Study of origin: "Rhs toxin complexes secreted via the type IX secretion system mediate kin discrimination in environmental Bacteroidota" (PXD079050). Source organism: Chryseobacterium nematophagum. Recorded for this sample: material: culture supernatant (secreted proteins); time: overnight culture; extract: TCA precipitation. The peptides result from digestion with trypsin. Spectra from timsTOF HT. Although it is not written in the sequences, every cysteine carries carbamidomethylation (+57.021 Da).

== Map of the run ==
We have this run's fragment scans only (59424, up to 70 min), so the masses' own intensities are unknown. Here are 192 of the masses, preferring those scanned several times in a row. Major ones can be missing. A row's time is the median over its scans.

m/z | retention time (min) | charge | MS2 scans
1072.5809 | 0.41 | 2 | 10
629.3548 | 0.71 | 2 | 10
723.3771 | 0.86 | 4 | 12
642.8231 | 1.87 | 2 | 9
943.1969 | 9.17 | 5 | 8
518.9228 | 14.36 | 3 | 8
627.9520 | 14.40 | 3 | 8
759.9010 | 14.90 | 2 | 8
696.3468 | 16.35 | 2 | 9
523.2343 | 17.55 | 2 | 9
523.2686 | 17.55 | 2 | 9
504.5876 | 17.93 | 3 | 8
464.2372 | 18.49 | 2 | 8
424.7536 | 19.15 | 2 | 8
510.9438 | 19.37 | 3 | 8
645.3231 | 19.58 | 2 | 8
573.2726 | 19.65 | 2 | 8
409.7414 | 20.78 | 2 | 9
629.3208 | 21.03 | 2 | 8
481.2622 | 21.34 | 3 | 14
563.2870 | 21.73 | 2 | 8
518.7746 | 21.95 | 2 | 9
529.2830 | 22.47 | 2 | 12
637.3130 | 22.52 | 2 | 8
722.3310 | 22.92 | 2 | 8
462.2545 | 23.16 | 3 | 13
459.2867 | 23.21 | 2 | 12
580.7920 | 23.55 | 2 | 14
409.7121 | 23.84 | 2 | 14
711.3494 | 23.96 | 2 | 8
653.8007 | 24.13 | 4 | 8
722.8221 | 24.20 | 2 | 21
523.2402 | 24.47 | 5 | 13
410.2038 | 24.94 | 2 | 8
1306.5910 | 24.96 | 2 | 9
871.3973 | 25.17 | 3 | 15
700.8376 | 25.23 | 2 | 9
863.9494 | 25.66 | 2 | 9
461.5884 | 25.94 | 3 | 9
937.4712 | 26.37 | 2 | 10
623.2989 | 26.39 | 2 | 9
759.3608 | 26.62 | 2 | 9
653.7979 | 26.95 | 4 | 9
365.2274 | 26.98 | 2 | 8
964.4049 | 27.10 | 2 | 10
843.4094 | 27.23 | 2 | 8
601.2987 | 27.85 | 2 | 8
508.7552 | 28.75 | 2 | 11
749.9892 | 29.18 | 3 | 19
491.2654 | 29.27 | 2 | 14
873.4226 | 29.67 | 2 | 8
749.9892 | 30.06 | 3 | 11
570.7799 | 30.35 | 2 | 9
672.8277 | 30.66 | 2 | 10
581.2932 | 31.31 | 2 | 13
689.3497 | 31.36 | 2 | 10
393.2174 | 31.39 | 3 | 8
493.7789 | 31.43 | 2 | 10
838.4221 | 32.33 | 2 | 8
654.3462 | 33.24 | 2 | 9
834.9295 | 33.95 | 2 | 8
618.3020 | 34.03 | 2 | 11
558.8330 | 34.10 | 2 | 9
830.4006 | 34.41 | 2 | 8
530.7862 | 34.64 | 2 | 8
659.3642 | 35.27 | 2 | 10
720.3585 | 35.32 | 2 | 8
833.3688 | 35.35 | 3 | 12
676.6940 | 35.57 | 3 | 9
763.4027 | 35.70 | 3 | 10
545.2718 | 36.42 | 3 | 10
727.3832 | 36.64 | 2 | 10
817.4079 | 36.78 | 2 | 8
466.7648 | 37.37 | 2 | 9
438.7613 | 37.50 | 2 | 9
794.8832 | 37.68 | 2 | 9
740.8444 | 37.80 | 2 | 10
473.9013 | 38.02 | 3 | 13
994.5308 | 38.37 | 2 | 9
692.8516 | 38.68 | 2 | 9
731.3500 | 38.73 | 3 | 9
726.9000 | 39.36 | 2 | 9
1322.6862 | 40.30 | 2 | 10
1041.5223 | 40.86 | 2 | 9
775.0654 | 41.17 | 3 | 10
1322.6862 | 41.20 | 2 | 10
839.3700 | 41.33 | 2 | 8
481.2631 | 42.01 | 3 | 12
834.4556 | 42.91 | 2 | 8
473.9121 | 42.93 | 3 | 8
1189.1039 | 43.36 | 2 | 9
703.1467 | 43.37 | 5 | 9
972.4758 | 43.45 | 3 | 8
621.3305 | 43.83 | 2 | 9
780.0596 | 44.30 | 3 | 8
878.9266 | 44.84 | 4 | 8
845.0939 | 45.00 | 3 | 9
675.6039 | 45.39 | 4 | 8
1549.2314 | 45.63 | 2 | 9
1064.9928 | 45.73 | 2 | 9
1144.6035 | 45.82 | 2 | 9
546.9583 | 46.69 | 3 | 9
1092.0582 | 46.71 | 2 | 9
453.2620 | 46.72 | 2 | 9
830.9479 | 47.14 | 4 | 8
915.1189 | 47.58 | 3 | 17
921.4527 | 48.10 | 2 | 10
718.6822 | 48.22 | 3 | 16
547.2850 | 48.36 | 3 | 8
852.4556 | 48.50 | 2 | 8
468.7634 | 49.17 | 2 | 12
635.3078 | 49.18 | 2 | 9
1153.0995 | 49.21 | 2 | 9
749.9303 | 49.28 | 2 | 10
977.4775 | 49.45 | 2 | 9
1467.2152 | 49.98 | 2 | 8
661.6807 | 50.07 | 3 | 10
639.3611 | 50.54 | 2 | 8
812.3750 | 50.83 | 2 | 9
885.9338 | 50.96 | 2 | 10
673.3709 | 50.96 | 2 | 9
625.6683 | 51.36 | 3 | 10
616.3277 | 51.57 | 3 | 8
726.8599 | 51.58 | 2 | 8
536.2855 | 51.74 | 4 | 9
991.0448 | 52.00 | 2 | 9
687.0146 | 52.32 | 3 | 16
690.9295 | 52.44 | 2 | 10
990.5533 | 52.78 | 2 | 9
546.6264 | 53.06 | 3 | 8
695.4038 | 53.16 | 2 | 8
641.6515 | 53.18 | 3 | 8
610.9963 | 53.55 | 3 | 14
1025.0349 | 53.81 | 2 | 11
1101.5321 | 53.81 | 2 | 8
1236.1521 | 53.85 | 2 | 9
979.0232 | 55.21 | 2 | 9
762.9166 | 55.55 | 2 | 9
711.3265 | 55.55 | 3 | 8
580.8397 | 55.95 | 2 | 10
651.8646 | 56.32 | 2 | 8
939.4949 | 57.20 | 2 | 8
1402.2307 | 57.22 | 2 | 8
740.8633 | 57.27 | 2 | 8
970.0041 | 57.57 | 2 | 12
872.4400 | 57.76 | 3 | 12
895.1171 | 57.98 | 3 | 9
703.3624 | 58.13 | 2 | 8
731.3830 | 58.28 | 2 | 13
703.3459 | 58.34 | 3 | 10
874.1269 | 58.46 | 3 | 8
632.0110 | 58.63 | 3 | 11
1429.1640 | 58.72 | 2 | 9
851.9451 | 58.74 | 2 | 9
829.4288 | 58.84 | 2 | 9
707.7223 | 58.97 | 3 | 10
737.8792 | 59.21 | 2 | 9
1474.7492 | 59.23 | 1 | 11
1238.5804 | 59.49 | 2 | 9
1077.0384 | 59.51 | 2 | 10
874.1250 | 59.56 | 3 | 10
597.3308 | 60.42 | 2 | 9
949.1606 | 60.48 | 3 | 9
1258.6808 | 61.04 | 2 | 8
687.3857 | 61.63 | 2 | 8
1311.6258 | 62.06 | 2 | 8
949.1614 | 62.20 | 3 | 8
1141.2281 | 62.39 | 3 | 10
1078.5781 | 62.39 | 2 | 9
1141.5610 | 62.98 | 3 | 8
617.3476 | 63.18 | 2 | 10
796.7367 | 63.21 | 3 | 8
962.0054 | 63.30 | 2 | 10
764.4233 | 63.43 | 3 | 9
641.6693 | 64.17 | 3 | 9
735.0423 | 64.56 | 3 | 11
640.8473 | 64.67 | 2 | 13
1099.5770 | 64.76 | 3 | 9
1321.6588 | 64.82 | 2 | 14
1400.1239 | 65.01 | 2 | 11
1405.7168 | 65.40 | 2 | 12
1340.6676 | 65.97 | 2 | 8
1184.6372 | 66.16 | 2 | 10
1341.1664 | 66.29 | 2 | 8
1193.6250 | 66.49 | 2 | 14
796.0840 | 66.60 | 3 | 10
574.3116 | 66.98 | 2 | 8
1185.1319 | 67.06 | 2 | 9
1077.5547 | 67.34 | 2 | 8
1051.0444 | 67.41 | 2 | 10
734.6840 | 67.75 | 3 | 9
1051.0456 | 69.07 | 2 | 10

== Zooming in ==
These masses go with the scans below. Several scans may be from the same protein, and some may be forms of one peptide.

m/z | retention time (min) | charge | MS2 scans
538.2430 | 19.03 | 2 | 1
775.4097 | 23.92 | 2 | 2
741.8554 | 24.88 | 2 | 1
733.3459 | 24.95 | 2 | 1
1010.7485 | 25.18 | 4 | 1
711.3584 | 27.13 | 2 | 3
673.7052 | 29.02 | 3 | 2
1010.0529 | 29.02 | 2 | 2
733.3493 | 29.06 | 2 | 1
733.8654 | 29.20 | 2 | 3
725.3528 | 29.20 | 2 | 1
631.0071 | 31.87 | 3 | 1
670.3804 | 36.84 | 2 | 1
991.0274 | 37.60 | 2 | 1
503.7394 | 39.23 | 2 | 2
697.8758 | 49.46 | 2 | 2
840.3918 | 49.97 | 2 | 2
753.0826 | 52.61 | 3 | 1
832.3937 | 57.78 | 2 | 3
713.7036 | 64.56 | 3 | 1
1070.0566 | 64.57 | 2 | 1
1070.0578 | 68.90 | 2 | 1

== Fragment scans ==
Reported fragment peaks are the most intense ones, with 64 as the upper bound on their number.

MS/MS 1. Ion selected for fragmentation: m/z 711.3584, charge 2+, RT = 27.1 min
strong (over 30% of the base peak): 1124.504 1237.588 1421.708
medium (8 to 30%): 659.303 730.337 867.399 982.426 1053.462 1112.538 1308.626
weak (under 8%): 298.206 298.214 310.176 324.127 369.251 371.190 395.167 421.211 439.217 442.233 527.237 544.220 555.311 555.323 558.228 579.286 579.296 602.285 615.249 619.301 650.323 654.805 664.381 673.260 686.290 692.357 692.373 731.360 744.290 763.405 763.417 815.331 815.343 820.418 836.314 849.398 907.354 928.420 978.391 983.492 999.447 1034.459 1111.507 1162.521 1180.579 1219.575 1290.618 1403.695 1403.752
Proposed sequence: IAIAADHAGYEYK (99%)
Source protein: Ribose 5-phosphate isomerase B (rpiB, A0A3M7LGT3)
Fragment annotation: 298.214 (b3); 310.176 (y2); 369.251 (b4); 371.190 (internal IAAD); 395.167 (internal AADH); 421.211 (y3-H2O); 439.217 (y3); 527.237 (y9++); 555.311 (b6); 602.285 (y4); 619.301 (y11++); 654.805 (y12++); 659.303 (y5); 664.381 (a7); 692.373 (b7); 730.337 (y6); 763.405 (b8); 820.418 (b9); 849.398 (y7-H2O); 867.399 (y7); 982.426 (y8); 983.492 (b10); 1053.462 (y9); 1112.538 (b11); 1124.504 (y10); 1219.575 (y11-H2O); 1237.588 (y11); 1290.618 (y12-H2O); 1308.626 (y12); 1421.708 (precursor)

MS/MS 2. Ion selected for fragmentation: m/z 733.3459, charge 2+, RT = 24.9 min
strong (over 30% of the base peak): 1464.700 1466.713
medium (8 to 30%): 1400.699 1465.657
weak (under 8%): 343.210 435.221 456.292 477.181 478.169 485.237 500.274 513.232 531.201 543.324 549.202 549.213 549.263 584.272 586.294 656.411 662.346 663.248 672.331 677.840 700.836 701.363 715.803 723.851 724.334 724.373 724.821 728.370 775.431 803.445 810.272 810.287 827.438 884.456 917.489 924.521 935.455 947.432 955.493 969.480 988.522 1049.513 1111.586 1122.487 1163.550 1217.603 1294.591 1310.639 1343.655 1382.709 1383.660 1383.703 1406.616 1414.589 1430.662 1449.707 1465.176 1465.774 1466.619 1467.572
Proposed sequence: (-17.03)-QHNDANM(+15.99)ISIPAR (90%)
Source protein: Ribose 5-phosphate isomerase B (rpiB, A0A3M7LGT3)
Fragment annotation: 343.210 (y3); 456.292 (y4); 478.169 (b4); 531.201 (b5-H2O); 543.324 (y5); 549.202 (b5); 656.411 (y6); 663.248 (b6); 677.840 (y12++); 724.334 (precursor-H2O++); 724.821 (precursor-NH3++); 803.445 (y7); 810.287 (b7); 917.489 (y8); 924.521 (y9-CH4SO); 988.522 (y9); 1217.603 (y11)

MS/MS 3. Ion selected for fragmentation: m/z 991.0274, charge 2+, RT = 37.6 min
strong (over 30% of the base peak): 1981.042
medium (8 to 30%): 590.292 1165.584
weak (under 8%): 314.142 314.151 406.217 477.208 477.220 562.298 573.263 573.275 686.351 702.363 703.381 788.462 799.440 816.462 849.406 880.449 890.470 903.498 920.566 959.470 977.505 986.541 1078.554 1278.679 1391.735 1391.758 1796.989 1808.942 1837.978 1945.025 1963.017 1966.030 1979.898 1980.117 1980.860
Proposed sequence: NAQYILLSTPNTNKEFK (99%)
Source protein: Uncharacterized protein (D1632_03785, A0A3M7LG64)
Fragment annotation: 314.142 (b3); 477.208 (b4); 562.298 (a5); 573.263 (b5-NH3); 590.292 (b5); 686.351 (b6-NH3); 703.381 (b6); 788.462 (a7); 799.440 (b7-NH3); 816.462 (b7); 880.449 (y7); 903.498 (b8); 977.505 (y8); 986.541 (b9-H2O); 1078.554 (y9); 1165.584 (y10); 1278.679 (y11); 1391.758 (y12); 1981.042 (precursor)

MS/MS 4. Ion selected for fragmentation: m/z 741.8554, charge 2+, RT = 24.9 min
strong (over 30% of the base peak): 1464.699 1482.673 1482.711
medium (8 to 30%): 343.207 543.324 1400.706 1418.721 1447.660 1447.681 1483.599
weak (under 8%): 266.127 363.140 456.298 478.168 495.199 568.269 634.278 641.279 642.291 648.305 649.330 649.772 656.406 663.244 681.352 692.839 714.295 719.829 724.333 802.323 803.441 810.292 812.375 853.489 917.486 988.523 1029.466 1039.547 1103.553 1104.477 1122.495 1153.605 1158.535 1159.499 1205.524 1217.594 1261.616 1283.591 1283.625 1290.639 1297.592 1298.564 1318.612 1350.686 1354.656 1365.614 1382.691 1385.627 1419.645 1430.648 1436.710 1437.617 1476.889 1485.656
Compared with scan 2, this peptide measures about 17.02 Da heavier. Shared peaks include that scan's y3, y4, y5, y6, y7, y8, y9 and y11. Moved by the same mass: that scan's b4 to 495.199.
Proposed sequence: QHNDANM(+15.99)ISIPAR (90%)
Source protein: Ribose 5-phosphate isomerase B (rpiB, A0A3M7LGT3)
Fragment annotation: 266.127 (b2); 343.207 (y3); 363.140 (b3-NH3); 456.298 (y4); 478.168 (b4-NH3); 495.199 (b4); 543.324 (y5); 656.406 (y6); 663.244 (b6-NH3); 803.441 (y7); 810.292 (b7-NH3); 853.489 (y8-CH4SO); 917.486 (y8); 988.523 (y9); 1039.547 (y10-CH4SO); 1103.553 (y10); 1122.495 (b10-H2O); 1217.594 (y11); 1354.656 (y12); 1482.711 (precursor)

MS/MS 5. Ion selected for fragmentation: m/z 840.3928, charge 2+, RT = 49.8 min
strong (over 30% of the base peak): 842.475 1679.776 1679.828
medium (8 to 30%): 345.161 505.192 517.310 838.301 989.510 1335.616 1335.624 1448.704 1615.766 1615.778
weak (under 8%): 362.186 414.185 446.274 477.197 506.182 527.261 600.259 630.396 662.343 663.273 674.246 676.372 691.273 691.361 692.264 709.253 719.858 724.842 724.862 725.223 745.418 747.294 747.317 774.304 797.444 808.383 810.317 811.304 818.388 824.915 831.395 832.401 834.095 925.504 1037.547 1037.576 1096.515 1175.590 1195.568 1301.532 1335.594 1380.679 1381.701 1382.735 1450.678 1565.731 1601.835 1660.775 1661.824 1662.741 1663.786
Proposed sequence: CALCWM(+15.99)PDIASLAR (99%)
Source protein: Ribose 5-phosphate isomerase B (rpiB, A0A3M7LGT3)
Fragment annotation: 345.161 (b3); 446.274 (y4); 477.197 (a4); 505.192 (b4); 517.310 (y5); 630.396 (y6); 663.273 (a5); 691.273 (b5); 724.862 (y12++); 745.418 (y7); 774.304 (b6-CH4SO); 810.317 (a6); 831.395 (precursor-H2O++); 838.301 (b6); 842.475 (y8); 989.510 (y9); 1175.590 (y10); 1335.616 (y11); 1448.704 (y12); 1679.776 (precursor)

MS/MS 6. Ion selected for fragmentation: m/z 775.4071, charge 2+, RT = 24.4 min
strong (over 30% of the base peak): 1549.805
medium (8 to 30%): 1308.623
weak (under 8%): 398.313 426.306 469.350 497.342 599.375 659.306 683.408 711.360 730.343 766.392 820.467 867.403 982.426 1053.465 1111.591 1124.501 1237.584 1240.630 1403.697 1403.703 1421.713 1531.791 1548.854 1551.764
Against scan 1, this peptide measures about 128.10 Da heavier. Recurring here: that scan's y5, y6, y7, y8, y9, y10, y11 and y12. Shifted by that mass: scan 1's b3 to 426.306 (b4 here), b4 to 497.342 (b5 here), b6 to 683.408 (b7 here), b7 to 820.467 (b8 here), b10 to 1111.591 (b11 here).
Proposed sequence: KIAIAADHAGYEYK (99%)
Source protein: Ribose 5-phosphate isomerase B (rpiB, A0A3M7LGT3)
Fragment annotation: 398.313 (a4); 426.306 (b4); 469.350 (a5); 497.342 (b5); 659.306 (y5); 683.408 (b7); 711.360 (y13++); 730.343 (y6); 766.392 (precursor-H2O++); 820.467 (b8); 867.403 (y7); 982.426 (y8); 1053.465 (y9); 1111.591 (b11); 1124.501 (y10); 1237.584 (y11); 1240.630 (b12); 1308.623 (y12); 1403.697 (b13); 1421.713 (y13); 1549.805 (precursor)

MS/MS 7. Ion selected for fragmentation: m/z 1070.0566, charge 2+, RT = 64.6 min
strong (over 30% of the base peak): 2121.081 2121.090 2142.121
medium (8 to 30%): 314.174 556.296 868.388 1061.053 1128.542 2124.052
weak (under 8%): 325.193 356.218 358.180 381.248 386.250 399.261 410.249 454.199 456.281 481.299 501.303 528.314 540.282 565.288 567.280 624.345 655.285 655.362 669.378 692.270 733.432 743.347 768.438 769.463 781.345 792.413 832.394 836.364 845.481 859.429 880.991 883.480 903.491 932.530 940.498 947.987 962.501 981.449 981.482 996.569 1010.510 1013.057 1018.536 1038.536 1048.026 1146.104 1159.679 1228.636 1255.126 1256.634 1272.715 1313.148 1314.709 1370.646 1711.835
Proposed sequence: EIAIEIVDKFLSTDFEGGR (99%)
Source protein: Ribose 5-phosphate isomerase B (rpiB, A0A3M7LGT3)
Fragment annotation: 314.174 (b3); 356.218 (internal IEI); 456.281 (internal IVDK); 556.296 (b5); 669.378 (b6); 768.438 (b7); 781.345 (y7); 792.413 (y14++); 868.388 (y8); 883.480 (b8); 981.449 (y9); 1061.053 (precursor-H2O++); 1128.542 (y10); 1256.634 (y11)

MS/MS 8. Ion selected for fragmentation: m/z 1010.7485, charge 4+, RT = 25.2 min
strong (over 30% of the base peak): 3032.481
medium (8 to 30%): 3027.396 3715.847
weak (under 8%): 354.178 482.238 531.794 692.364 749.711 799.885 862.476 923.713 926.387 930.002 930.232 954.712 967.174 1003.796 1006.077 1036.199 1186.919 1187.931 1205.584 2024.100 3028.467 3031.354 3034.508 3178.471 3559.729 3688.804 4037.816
Proposed sequence: no reliable match

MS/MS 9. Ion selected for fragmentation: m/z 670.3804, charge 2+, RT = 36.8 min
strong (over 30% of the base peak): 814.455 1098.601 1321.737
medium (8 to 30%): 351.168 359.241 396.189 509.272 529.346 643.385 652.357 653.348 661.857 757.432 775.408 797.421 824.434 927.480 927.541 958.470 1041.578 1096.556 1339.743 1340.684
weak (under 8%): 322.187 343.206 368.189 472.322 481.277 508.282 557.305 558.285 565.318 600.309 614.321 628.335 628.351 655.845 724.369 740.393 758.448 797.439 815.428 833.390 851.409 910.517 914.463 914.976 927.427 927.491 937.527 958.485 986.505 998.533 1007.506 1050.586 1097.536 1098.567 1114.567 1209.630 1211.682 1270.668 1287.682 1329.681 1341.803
Proposed sequence: QLGNLGNNGLLAR (99%)
Source protein: Uncharacterized protein (D1632_16810, A0A3M7L930)
Fragment annotation: 359.241 (y3); 396.189 (b4-NH3); 472.322 (y4); 508.282 (b5-H2O); 509.272 (b5-NH3); 529.346 (y5); 643.385 (y6); 661.857 (precursor-NH3++); 757.432 (y7); 797.421 (y8-NH3); 814.455 (y8); 851.409 (b9-NH3); 910.517 (y9-NH3); 927.541 (y9); 1041.578 (y10); 1098.601 (y11); 1211.682 (y12); 1339.743 (precursor)

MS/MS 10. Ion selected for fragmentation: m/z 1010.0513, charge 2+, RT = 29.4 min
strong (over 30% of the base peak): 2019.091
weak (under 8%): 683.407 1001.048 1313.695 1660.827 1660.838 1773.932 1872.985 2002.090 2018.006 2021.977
Proposed sequence: KIAIAADHAGYEYKEIVK (60%)
Source protein: Ribose 5-phosphate isomerase B (rpiB, A0A3M7LGT3), if the peptide is right
Fragment annotation: 683.407 (b7); 1001.048 (precursor-H2O++); 1660.838 (b15); 1773.932 (b16); 1872.985 (b17); 2019.091 (precursor)

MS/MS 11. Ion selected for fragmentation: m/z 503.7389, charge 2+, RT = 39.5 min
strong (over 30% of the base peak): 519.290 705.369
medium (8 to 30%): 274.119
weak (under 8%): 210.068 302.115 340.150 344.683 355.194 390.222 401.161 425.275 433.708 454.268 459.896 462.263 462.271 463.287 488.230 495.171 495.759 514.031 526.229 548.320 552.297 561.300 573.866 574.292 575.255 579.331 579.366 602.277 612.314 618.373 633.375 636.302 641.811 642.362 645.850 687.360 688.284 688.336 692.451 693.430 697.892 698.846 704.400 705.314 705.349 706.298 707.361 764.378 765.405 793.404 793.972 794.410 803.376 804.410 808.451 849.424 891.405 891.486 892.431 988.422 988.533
Proposed sequence: none found

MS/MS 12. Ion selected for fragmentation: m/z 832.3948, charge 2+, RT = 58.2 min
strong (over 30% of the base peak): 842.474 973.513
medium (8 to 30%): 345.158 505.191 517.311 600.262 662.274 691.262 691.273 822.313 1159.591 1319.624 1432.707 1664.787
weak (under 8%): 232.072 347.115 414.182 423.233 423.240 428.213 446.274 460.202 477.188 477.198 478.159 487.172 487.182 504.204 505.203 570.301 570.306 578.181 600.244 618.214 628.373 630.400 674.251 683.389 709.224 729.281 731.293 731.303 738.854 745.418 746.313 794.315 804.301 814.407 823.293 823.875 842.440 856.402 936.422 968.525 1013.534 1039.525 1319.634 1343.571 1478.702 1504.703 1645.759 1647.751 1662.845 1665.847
Against scan 5, the neutral mass is about 16.00 Da lighter. Recurring here: scan 5's b3, b4, b5, y4, y5, y6, y7 and y8. Moved by the same mass: scan 5's b6 to 822.313, y9 to 973.513, y10 to 1159.591, y11 to 1319.624, y12 to 1432.707.
Proposed sequence: CALCWMPDIASLAR (99%)
Source protein: Ribose 5-phosphate isomerase B (rpiB, A0A3M7LGT3)
Fragment annotation: 232.072 (b2); 345.158 (b3); 347.115 (internal CW); 446.274 (y4); 460.202 (internal LCW); 477.198 (a4); 478.159 (internal CWM); 487.182 (b4-H2O); 505.191 (b4); 517.311 (y5); 630.400 (y6); 691.273 (b5); 745.418 (y7); 794.315 (a6); 804.301 (b6-H2O); 822.313 (b6); 823.875 (precursor-NH3++); 842.474 (y8); 973.513 (y9); 1159.591 (y10); 1319.624 (y11); 1432.707 (y12)

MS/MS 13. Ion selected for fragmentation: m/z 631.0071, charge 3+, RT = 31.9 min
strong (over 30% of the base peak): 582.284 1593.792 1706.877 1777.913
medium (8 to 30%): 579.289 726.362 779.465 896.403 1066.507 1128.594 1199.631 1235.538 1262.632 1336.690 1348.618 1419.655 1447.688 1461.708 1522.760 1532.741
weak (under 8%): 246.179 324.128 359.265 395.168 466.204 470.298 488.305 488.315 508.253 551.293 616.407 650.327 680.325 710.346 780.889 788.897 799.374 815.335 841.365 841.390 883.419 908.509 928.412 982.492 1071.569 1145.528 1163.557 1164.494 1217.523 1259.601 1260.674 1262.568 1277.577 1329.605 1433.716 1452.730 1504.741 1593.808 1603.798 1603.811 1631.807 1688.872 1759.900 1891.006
Compared with scan 1, this peptide measures about 469.30 Da heavier. Shifted by that mass: that scan's y2 to 779.465 (y6 here), y3 to 908.509 (y7 here), y4 to 1071.569 (y8 here), y5 to 1128.594 (y9 here), y6 to 1199.631 (y10 here).
Proposed sequence: IAIAADHAGYEYKEIVK (99%)
Source protein: Ribose 5-phosphate isomerase B (rpiB, A0A3M7LGT3)
Fragment annotation: 246.179 (y2); 324.128 (internal ADH); 359.265 (y3); 395.168 (internal AADH); 470.298 (y4-H2O); 488.305 (y4); 616.407 (y5); 726.362 (y12++); 779.465 (y6); 908.509 (y7); 1071.569 (y8); 1128.594 (y9); 1199.631 (y10); 1336.690 (y11); 1433.716 (y12-H2O); 1504.741 (y13-H2O); 1522.760 (y13); 1532.741 (b14); 1593.792 (y14); 1688.872 (y15-H2O); 1706.877 (y15); 1759.900 (y16-H2O); 1777.913 (y16); 1891.006 (precursor)
Looks chimeric with: VPGISEEEFQK/2 at m/z 631.82, with 680.325 (y5); 841.390 (b8); 896.403 (y7); 1066.507 (y9); 1163.557 (y10)

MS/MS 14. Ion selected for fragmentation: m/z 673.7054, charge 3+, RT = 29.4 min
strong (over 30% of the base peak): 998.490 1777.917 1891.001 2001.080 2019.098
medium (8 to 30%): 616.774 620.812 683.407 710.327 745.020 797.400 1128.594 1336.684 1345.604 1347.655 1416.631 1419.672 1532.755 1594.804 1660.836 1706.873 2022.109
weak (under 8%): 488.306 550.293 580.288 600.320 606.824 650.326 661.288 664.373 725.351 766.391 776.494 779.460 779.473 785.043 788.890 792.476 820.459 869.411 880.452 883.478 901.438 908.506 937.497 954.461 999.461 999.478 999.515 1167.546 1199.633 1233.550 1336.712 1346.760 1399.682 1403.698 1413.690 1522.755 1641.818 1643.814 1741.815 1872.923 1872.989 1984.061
Relative to scan 13, this peptide measures about 128.09 Da heavier. Recurring here: scan 13's y6, y7, y9, y10, y11, y13, y15 and y16. Moved by the same mass: scan 13's b14 to 1660.836 (b15 here).
Proposed sequence: KIAIAADHAGYEYKEIVK (99%)
Source protein: Ribose 5-phosphate isomerase B (rpiB, A0A3M7LGT3)
Fragment annotation: 488.306 (y4); 600.320 (y10++); 620.812 (b12++); 683.407 (b7); 766.391 (b14++); 779.460 (y6); 788.890 (y14-NH3++); 792.476 (a8); 797.400 (y14++); 820.459 (b8); 880.452 (y16-H2O++); 908.506 (y7); 937.497 (y17-NH3++); 1128.594 (y9); 1199.633 (y10); 1336.684 (y11); 1403.698 (b13); 1522.755 (y13); 1643.814 (b15-NH3); 1660.836 (b15); 1706.873 (y15); 1777.917 (y16); 1872.989 (b17); 1891.001 (y17); 2019.098 (precursor)

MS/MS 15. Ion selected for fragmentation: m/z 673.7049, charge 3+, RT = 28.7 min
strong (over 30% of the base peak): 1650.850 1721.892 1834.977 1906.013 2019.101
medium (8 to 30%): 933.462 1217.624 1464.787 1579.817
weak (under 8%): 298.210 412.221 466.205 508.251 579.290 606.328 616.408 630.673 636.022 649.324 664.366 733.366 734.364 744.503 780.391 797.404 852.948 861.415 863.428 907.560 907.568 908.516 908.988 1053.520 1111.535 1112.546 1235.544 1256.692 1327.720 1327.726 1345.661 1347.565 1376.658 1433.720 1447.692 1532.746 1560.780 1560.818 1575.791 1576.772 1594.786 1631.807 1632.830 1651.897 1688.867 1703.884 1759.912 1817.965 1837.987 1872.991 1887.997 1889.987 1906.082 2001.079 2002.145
Relative to scan 13, this peptide measures about 128.09 Da heavier. Shared peaks include scan 13's b14. Moved by the same mass: that scan's y4 to 616.408 (y5 here), y5 to 744.503 (y6 here), y6 to 907.560 (y7 here), y9 to 1256.692 (y10 here), y10 to 1327.726 (y11 here).
Proposed sequence: IAIAADHAGYEYKEIVKK (99%)
Source protein: Ribose 5-phosphate isomerase B (rpiB, A0A3M7LGT3)
Fragment annotation: 298.210 (b3); 616.408 (y5); 664.366 (y11++); 744.503 (y6); 852.948 (y15-NH3++); 907.560 (y7); 908.988 (y16-H2O++); 1112.546 (b11); 1256.692 (y10); 1327.726 (y11); 1464.787 (y12); 1532.746 (b14); 1579.817 (y13); 1632.830 (y14-H2O); 1650.850 (y14); 1703.884 (y15-H2O); 1721.892 (y15); 1817.965 (y16-NH3); 1834.977 (y16); 1872.991 (b17); 1887.997 (y17-H2O); 1906.013 (y17); 2019.101 (precursor)

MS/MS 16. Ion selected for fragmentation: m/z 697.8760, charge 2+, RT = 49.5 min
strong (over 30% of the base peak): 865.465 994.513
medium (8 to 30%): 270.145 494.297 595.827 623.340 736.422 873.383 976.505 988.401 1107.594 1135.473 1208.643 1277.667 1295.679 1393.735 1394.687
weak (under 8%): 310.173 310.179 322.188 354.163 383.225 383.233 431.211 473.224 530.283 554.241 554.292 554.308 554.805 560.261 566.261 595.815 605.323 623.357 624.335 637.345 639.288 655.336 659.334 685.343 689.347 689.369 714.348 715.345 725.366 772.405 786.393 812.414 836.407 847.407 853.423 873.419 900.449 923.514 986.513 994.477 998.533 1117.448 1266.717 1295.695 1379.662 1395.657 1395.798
Proposed sequence: VSTIEELEALYK (99%)
Source protein: Uncharacterized protein (D1632_16810, A0A3M7L930)
Fragment annotation: 270.145 (b3-H2O); 310.179 (y2); 383.225 (b4-H2O); 431.211 (internal STIE); 473.224 (internal TIEE); 494.297 (y4); 530.283 (b5); 554.308 (y9++); 554.805 (y9++ iso1); 595.815 (y10-H2O++); 605.323 (y5-H2O); 623.340 (y5); 659.334 (b6); 689.369 (precursor-NH3++); 736.422 (y6); 772.405 (b7); 865.465 (y7); 976.505 (y8-H2O); 994.513 (y8); 1107.594 (y9); 1208.643 (y10); 1277.667 (y11-H2O); 1295.679 (y11)

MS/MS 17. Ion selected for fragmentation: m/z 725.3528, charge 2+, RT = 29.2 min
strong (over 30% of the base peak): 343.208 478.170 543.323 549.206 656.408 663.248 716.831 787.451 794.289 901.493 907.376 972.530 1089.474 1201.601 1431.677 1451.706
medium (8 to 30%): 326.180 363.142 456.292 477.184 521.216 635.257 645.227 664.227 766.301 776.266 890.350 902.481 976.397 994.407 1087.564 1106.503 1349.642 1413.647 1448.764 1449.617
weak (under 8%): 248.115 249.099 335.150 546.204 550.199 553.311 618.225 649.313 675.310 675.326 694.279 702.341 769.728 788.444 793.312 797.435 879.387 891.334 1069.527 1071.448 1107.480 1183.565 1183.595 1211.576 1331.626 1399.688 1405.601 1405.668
Relative to scan 2, the neutral mass is about 15.99 Da lighter. The peaks in common include scan 2's b4, b5, b6, y3, y4, y5 and y6. Shifted by that mass: scan 2's b7 to 794.289, y7 to 787.451, y8 to 901.493, y9 to 972.530, y11 to 1201.601.
Proposed sequence: (-17.03)-QHNDANMISIPAR (99%)
Source protein: Ribose 5-phosphate isomerase B (rpiB, A0A3M7LGT3)
Fragment annotation: 249.099 (b2); 326.180 (y3-NH3); 335.150 (a3); 343.208 (y3); 363.142 (b3); 456.292 (y4); 478.170 (b4); 543.323 (y5); 549.206 (b5); 635.257 (a6); 656.408 (y6); 663.248 (b6); 716.831 (precursor-NH3++); 787.451 (y7); 794.289 (b7); 890.350 (b8-NH3); 901.493 (y8); 907.376 (b8); 972.530 (y9); 976.397 (b9-H2O); 994.407 (b9); 1087.564 (y10); 1089.474 (b10-H2O); 1107.480 (b10); 1183.595 (y11-H2O); 1201.601 (y11)

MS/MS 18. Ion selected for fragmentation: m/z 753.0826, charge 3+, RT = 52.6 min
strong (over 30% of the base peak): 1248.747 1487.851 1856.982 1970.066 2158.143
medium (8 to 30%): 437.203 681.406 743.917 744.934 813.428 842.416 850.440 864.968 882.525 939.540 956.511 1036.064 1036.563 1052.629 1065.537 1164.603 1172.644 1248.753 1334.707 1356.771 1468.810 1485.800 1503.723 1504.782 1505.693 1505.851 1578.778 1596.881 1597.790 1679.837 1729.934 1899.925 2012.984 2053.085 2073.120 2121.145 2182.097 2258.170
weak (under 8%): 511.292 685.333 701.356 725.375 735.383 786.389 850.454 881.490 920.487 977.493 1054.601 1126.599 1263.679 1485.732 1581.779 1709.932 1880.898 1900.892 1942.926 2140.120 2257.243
Against scan 16, the neutral mass is about 862.49 Da heavier. Shifted by that mass: scan 16's y2 to 1172.644 (y10 here), y4 to 1356.771 (y12 here), y5 to 1485.800 (y13 here), y8 to 1856.982 (y16 here), y9 to 1970.066 (y17 here).
Proposed sequence: VSTIEELEALYKEAGIHNIK (99%)
Source protein: Uncharacterized protein (D1632_16810, A0A3M7L930)
Fragment annotation: 681.406 (y6); 864.968 (b16-H2O++); 881.490 (y8); 920.487 (y16-NH3++); 1036.064 (y18++); 1036.563 (y18++ iso1); 1172.644 (y10); 1356.771 (y12); 1485.800 (y13); 1709.932 (y15-H2O); 1856.982 (y16); 1970.066 (y17); 2053.085 (y18-H2O); 2140.120 (y19-H2O); 2158.143 (y19)

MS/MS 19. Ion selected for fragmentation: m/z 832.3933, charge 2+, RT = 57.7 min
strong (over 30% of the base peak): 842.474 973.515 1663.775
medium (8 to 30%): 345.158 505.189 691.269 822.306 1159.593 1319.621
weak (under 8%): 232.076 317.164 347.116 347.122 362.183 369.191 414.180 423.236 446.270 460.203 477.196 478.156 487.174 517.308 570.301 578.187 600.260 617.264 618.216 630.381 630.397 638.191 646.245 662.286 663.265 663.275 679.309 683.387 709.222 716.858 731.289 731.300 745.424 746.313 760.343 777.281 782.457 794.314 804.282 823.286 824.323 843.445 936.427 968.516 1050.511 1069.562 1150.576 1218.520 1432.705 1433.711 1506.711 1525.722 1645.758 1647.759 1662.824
The same precursor as scan 12 and at about the same time. Shared peaks include scan 12's y5, y6, y7, y8, y9, y10, y11 and y12.
Proposed sequence: CALCWMPDIASLAR (99%)
Source protein: Ribose 5-phosphate isomerase B (rpiB, A0A3M7LGT3)
Fragment annotation: 232.076 (b2); 317.164 (a3); 345.158 (b3); 347.116 (internal CW); 446.270 (y4); 460.203 (internal LCW); 477.196 (a4); 478.156 (internal CWM); 487.174 (b4-H2O); 505.189 (b4); 517.308 (y5); 630.397 (y6); 663.275 (a5); 691.269 (b5); 716.858 (y12++); 745.424 (y7); 794.314 (a6); 822.306 (b6); 842.474 (y8); 973.515 (y9); 1159.593 (y10); 1218.520 (b10); 1319.621 (y11); 1432.705 (y12); 1433.711 (y12 iso1); 1663.775 (precursor)

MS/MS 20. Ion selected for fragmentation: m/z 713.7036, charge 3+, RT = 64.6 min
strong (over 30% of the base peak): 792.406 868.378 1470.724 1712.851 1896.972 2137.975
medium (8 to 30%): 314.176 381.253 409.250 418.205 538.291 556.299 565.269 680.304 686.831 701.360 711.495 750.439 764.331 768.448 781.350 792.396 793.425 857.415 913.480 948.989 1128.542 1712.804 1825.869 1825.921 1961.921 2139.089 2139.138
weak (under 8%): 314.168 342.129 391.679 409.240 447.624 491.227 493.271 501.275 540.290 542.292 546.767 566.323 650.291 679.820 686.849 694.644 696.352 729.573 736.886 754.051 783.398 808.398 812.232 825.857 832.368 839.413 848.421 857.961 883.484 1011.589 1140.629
The same neutral mass as scan 7, at another charge and at about the same time. Shared peaks include that scan's b3, b5, b7, b8, y7, y8, y10 and y14++.
Proposed sequence: EIAIEIVDKFLSTDFEGGR (99%)
Source protein: Ribose 5-phosphate isomerase B (rpiB, A0A3M7LGT3)
Fragment annotation: 314.168 (b3); 409.240 (b4-H2O); 418.205 (y4); 491.227 (y9++); 538.291 (b5-H2O); 556.299 (b5); 565.269 (y5); 680.304 (y6); 750.439 (b7-H2O); 764.331 (y7-NH3); 768.448 (b7); 781.350 (y7); 783.398 (y14-H2O++); 792.406 (y14++); 848.421 (y15-NH3++); 868.378 (y8); 883.484 (b8); 913.480 (y16++); 948.989 (y17++); 1011.589 (b9); 1128.542 (y10); 1140.629 (b10-H2O); 1470.724 (y13); 1712.851 (y15); 1825.921 (y16); 1896.972 (y17); 2139.089 (precursor)

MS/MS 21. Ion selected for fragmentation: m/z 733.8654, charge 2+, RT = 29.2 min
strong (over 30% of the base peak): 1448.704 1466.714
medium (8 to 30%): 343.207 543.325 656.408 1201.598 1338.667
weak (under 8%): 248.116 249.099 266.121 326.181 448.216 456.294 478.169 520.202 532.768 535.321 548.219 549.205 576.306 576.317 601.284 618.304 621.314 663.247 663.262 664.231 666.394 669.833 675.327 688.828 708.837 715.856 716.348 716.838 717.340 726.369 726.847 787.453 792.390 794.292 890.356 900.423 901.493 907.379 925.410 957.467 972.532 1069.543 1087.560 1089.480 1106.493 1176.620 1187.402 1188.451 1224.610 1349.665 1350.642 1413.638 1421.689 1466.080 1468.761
Relative to scan 4, the neutral mass is about 15.98 Da lighter. The peaks in common include scan 4's b2, y3, y4, y5 and y6. Moved by the same mass: scan 4's y7 to 787.453, y8 to 901.493, y9 to 972.532, y10 to 1087.560, y11 to 1201.598.
Proposed sequence: QHNDANMISIPAR (99%)
Source protein: Ribose 5-phosphate isomerase B (rpiB, A0A3M7LGT3)
Fragment annotation: 248.116 (b2-H2O); 249.099 (b2-NH3); 266.121 (b2); 326.181 (y3-NH3); 343.207 (y3); 456.294 (y4); 478.169 (b4-NH3); 543.325 (y5); 548.219 (b5-H2O); 549.205 (b5-NH3); 656.408 (y6); 663.247 (b6-NH3); 669.833 (y12++); 787.453 (y7); 794.292 (b7-NH3); 901.493 (y8); 907.379 (b8-NH3); 972.532 (y9); 1069.543 (y10-H2O); 1087.560 (y10); 1106.493 (b10-H2O); 1201.598 (y11); 1338.667 (y12); 1466.714 (precursor)
Looks chimeric with: ENFEVLCKDGTR/2 at m/z 734.35, with 448.216 (y4); 520.202 (b4); 576.306 (y5); 1224.610 (y10)

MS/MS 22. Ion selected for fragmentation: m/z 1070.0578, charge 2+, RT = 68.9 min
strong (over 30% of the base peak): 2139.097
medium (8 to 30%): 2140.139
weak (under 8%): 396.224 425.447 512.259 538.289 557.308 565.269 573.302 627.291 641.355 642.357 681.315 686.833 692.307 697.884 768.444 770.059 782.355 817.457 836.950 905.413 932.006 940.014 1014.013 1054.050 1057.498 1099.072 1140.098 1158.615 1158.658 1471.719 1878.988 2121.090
Proposed sequence: EIAIEIVDKFLSTDFEGGR (60%)
Source protein: Ribose 5-phosphate isomerase B (rpiB, A0A3M7LGT3), if the peptide is right
Fragment annotation: 538.289 (b5-H2O); 565.269 (y5); 768.444 (b7); 1158.658 (b10); 1878.988 (y17-H2O); 2139.097 (precursor)

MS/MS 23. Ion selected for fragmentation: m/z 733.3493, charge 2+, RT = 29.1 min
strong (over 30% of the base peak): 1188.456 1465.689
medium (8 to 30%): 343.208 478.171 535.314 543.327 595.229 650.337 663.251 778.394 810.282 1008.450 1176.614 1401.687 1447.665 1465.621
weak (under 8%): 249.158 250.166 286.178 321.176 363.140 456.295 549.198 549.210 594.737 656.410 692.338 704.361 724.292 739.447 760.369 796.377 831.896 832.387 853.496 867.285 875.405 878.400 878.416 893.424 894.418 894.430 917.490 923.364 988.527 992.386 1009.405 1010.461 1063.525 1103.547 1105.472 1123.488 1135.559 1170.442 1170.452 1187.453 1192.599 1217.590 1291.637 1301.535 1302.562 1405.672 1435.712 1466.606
Same precursor as scan 2, but 4 min later. The peaks in common include that scan's b7, y3, y4, y5, y6, y8, y9 and y11.
Proposed sequence: (-17.03)-QHNDANM(+15.99)ISIPAR (99%)
Source protein: Ribose 5-phosphate isomerase B (rpiB, A0A3M7LGT3)
Fragment annotation: 343.208 (y3); 363.140 (b3); 456.295 (y4); 478.171 (b4); 543.327 (y5); 549.210 (b5); 656.410 (y6); 663.251 (b6); 739.447 (y7-CH4SO); 810.282 (b7); 853.496 (y8-CH4SO); 917.490 (y8); 923.364 (b8); 988.527 (y9); 992.386 (b9-H2O); 1103.547 (y10); 1105.472 (b10-H2O); 1123.488 (b10); 1217.590 (y11); 1465.689 (precursor)

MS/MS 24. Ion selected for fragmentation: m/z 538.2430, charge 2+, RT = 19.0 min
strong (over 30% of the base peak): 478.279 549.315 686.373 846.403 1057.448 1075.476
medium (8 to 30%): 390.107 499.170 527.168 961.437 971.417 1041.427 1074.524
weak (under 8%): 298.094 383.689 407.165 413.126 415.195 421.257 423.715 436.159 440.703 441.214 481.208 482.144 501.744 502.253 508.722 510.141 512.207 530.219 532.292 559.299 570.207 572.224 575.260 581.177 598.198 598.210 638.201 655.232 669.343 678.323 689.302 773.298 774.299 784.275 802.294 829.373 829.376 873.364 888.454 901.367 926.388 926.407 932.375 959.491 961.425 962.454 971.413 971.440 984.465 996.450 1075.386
Proposed sequence: NDCHAGFVR (99%)
Source protein: Uncharacterized protein (D1632_16810, A0A3M7L930)
Fragment annotation: 298.094 (internal CH); 390.107 (b3); 413.126 (internal DCH); 415.195 (y7-NH3++); 421.257 (y3); 478.279 (y4); 499.170 (a4); 510.141 (b4-NH3); 527.168 (b4); 532.292 (y5-NH3); 549.315 (y5); 570.207 (a5); 581.177 (b5-NH3); 598.198 (b5); 638.201 (b6-NH3); 655.232 (b6); 669.343 (y6-NH3); 686.373 (y6); 774.299 (a7); 784.275 (b7-H2O); 802.294 (b7); 829.376 (y7-NH3); 846.403 (y7); 873.364 (a8); 901.367 (b8); 961.425 (y8); 1075.476 (precursor)

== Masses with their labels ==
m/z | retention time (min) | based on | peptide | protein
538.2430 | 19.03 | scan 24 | NDCHAGFVR | Uncharacterized protein (A0A3M7L930)
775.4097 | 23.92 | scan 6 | KIAIAADHAGYEYK | rpiB
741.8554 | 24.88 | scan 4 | QHNDANM(+15.99)ISIPAR | rpiB
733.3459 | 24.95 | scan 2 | (-17.03)-QHNDANM(+15.99)ISIPAR | rpiB
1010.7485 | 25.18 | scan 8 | unknown | -
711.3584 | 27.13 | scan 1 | IAIAADHAGYEYK | rpiB
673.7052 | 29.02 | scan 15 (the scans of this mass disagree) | IAIAADHAGYEYKEIVKK | rpiB
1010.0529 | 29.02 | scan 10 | KIAIAADHAGYEYKEIVK (uncertain) | rpiB, if the peptide is right
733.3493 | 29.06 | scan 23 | (-17.03)-QHNDANM(+15.99)ISIPAR | rpiB
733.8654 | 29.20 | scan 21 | QHNDANMISIPAR | rpiB
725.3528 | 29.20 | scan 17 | (-17.03)-QHNDANMISIPAR | rpiB
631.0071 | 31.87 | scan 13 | IAIAADHAGYEYKEIVK | rpiB
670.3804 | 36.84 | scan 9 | QLGNLGNNGLLAR | Uncharacterized protein (A0A3M7L930)
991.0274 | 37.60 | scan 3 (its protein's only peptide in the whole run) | NAQYILLSTPNTNKEFK | Uncharacterized protein (A0A3M7LG64) (rests on one peptide)
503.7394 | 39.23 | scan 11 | unknown | -
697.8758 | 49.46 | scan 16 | VSTIEELEALYK | Uncharacterized protein (A0A3M7L930)
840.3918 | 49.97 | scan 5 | CALCWM(+15.99)PDIASLAR | rpiB
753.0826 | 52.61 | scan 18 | VSTIEELEALYKEAGIHNIK | Uncharacterized protein (A0A3M7L930)
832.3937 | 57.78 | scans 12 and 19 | CALCWMPDIASLAR | rpiB
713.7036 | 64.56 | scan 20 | EIAIEIVDKFLSTDFEGGR | rpiB
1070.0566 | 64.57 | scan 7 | EIAIEIVDKFLSTDFEGGR | rpiB
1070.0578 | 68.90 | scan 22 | EIAIEIVDKFLSTDFEGGR (uncertain) | rpiB, if the peptide is right

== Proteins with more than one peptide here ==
- Scans 1, 2, 4, 5, 6, 7, 12, 13, 14, 15, 17, 19, 20, 21 and 23: 8 peptides of Ribose 5-phosphate isomerase B (rpiB, A0A3M7LGT3). These scans cover residues 4-22, 84-110 and 115-133 of its 144 residues. Scans 10 and 22 may belong here too.
- Scans 9, 16, 18 and 24: 4 peptides of Uncharacterized protein (D1632_16810, A0A3M7L930). These scans cover residues 85-104 and 147-168 of its 228 residues.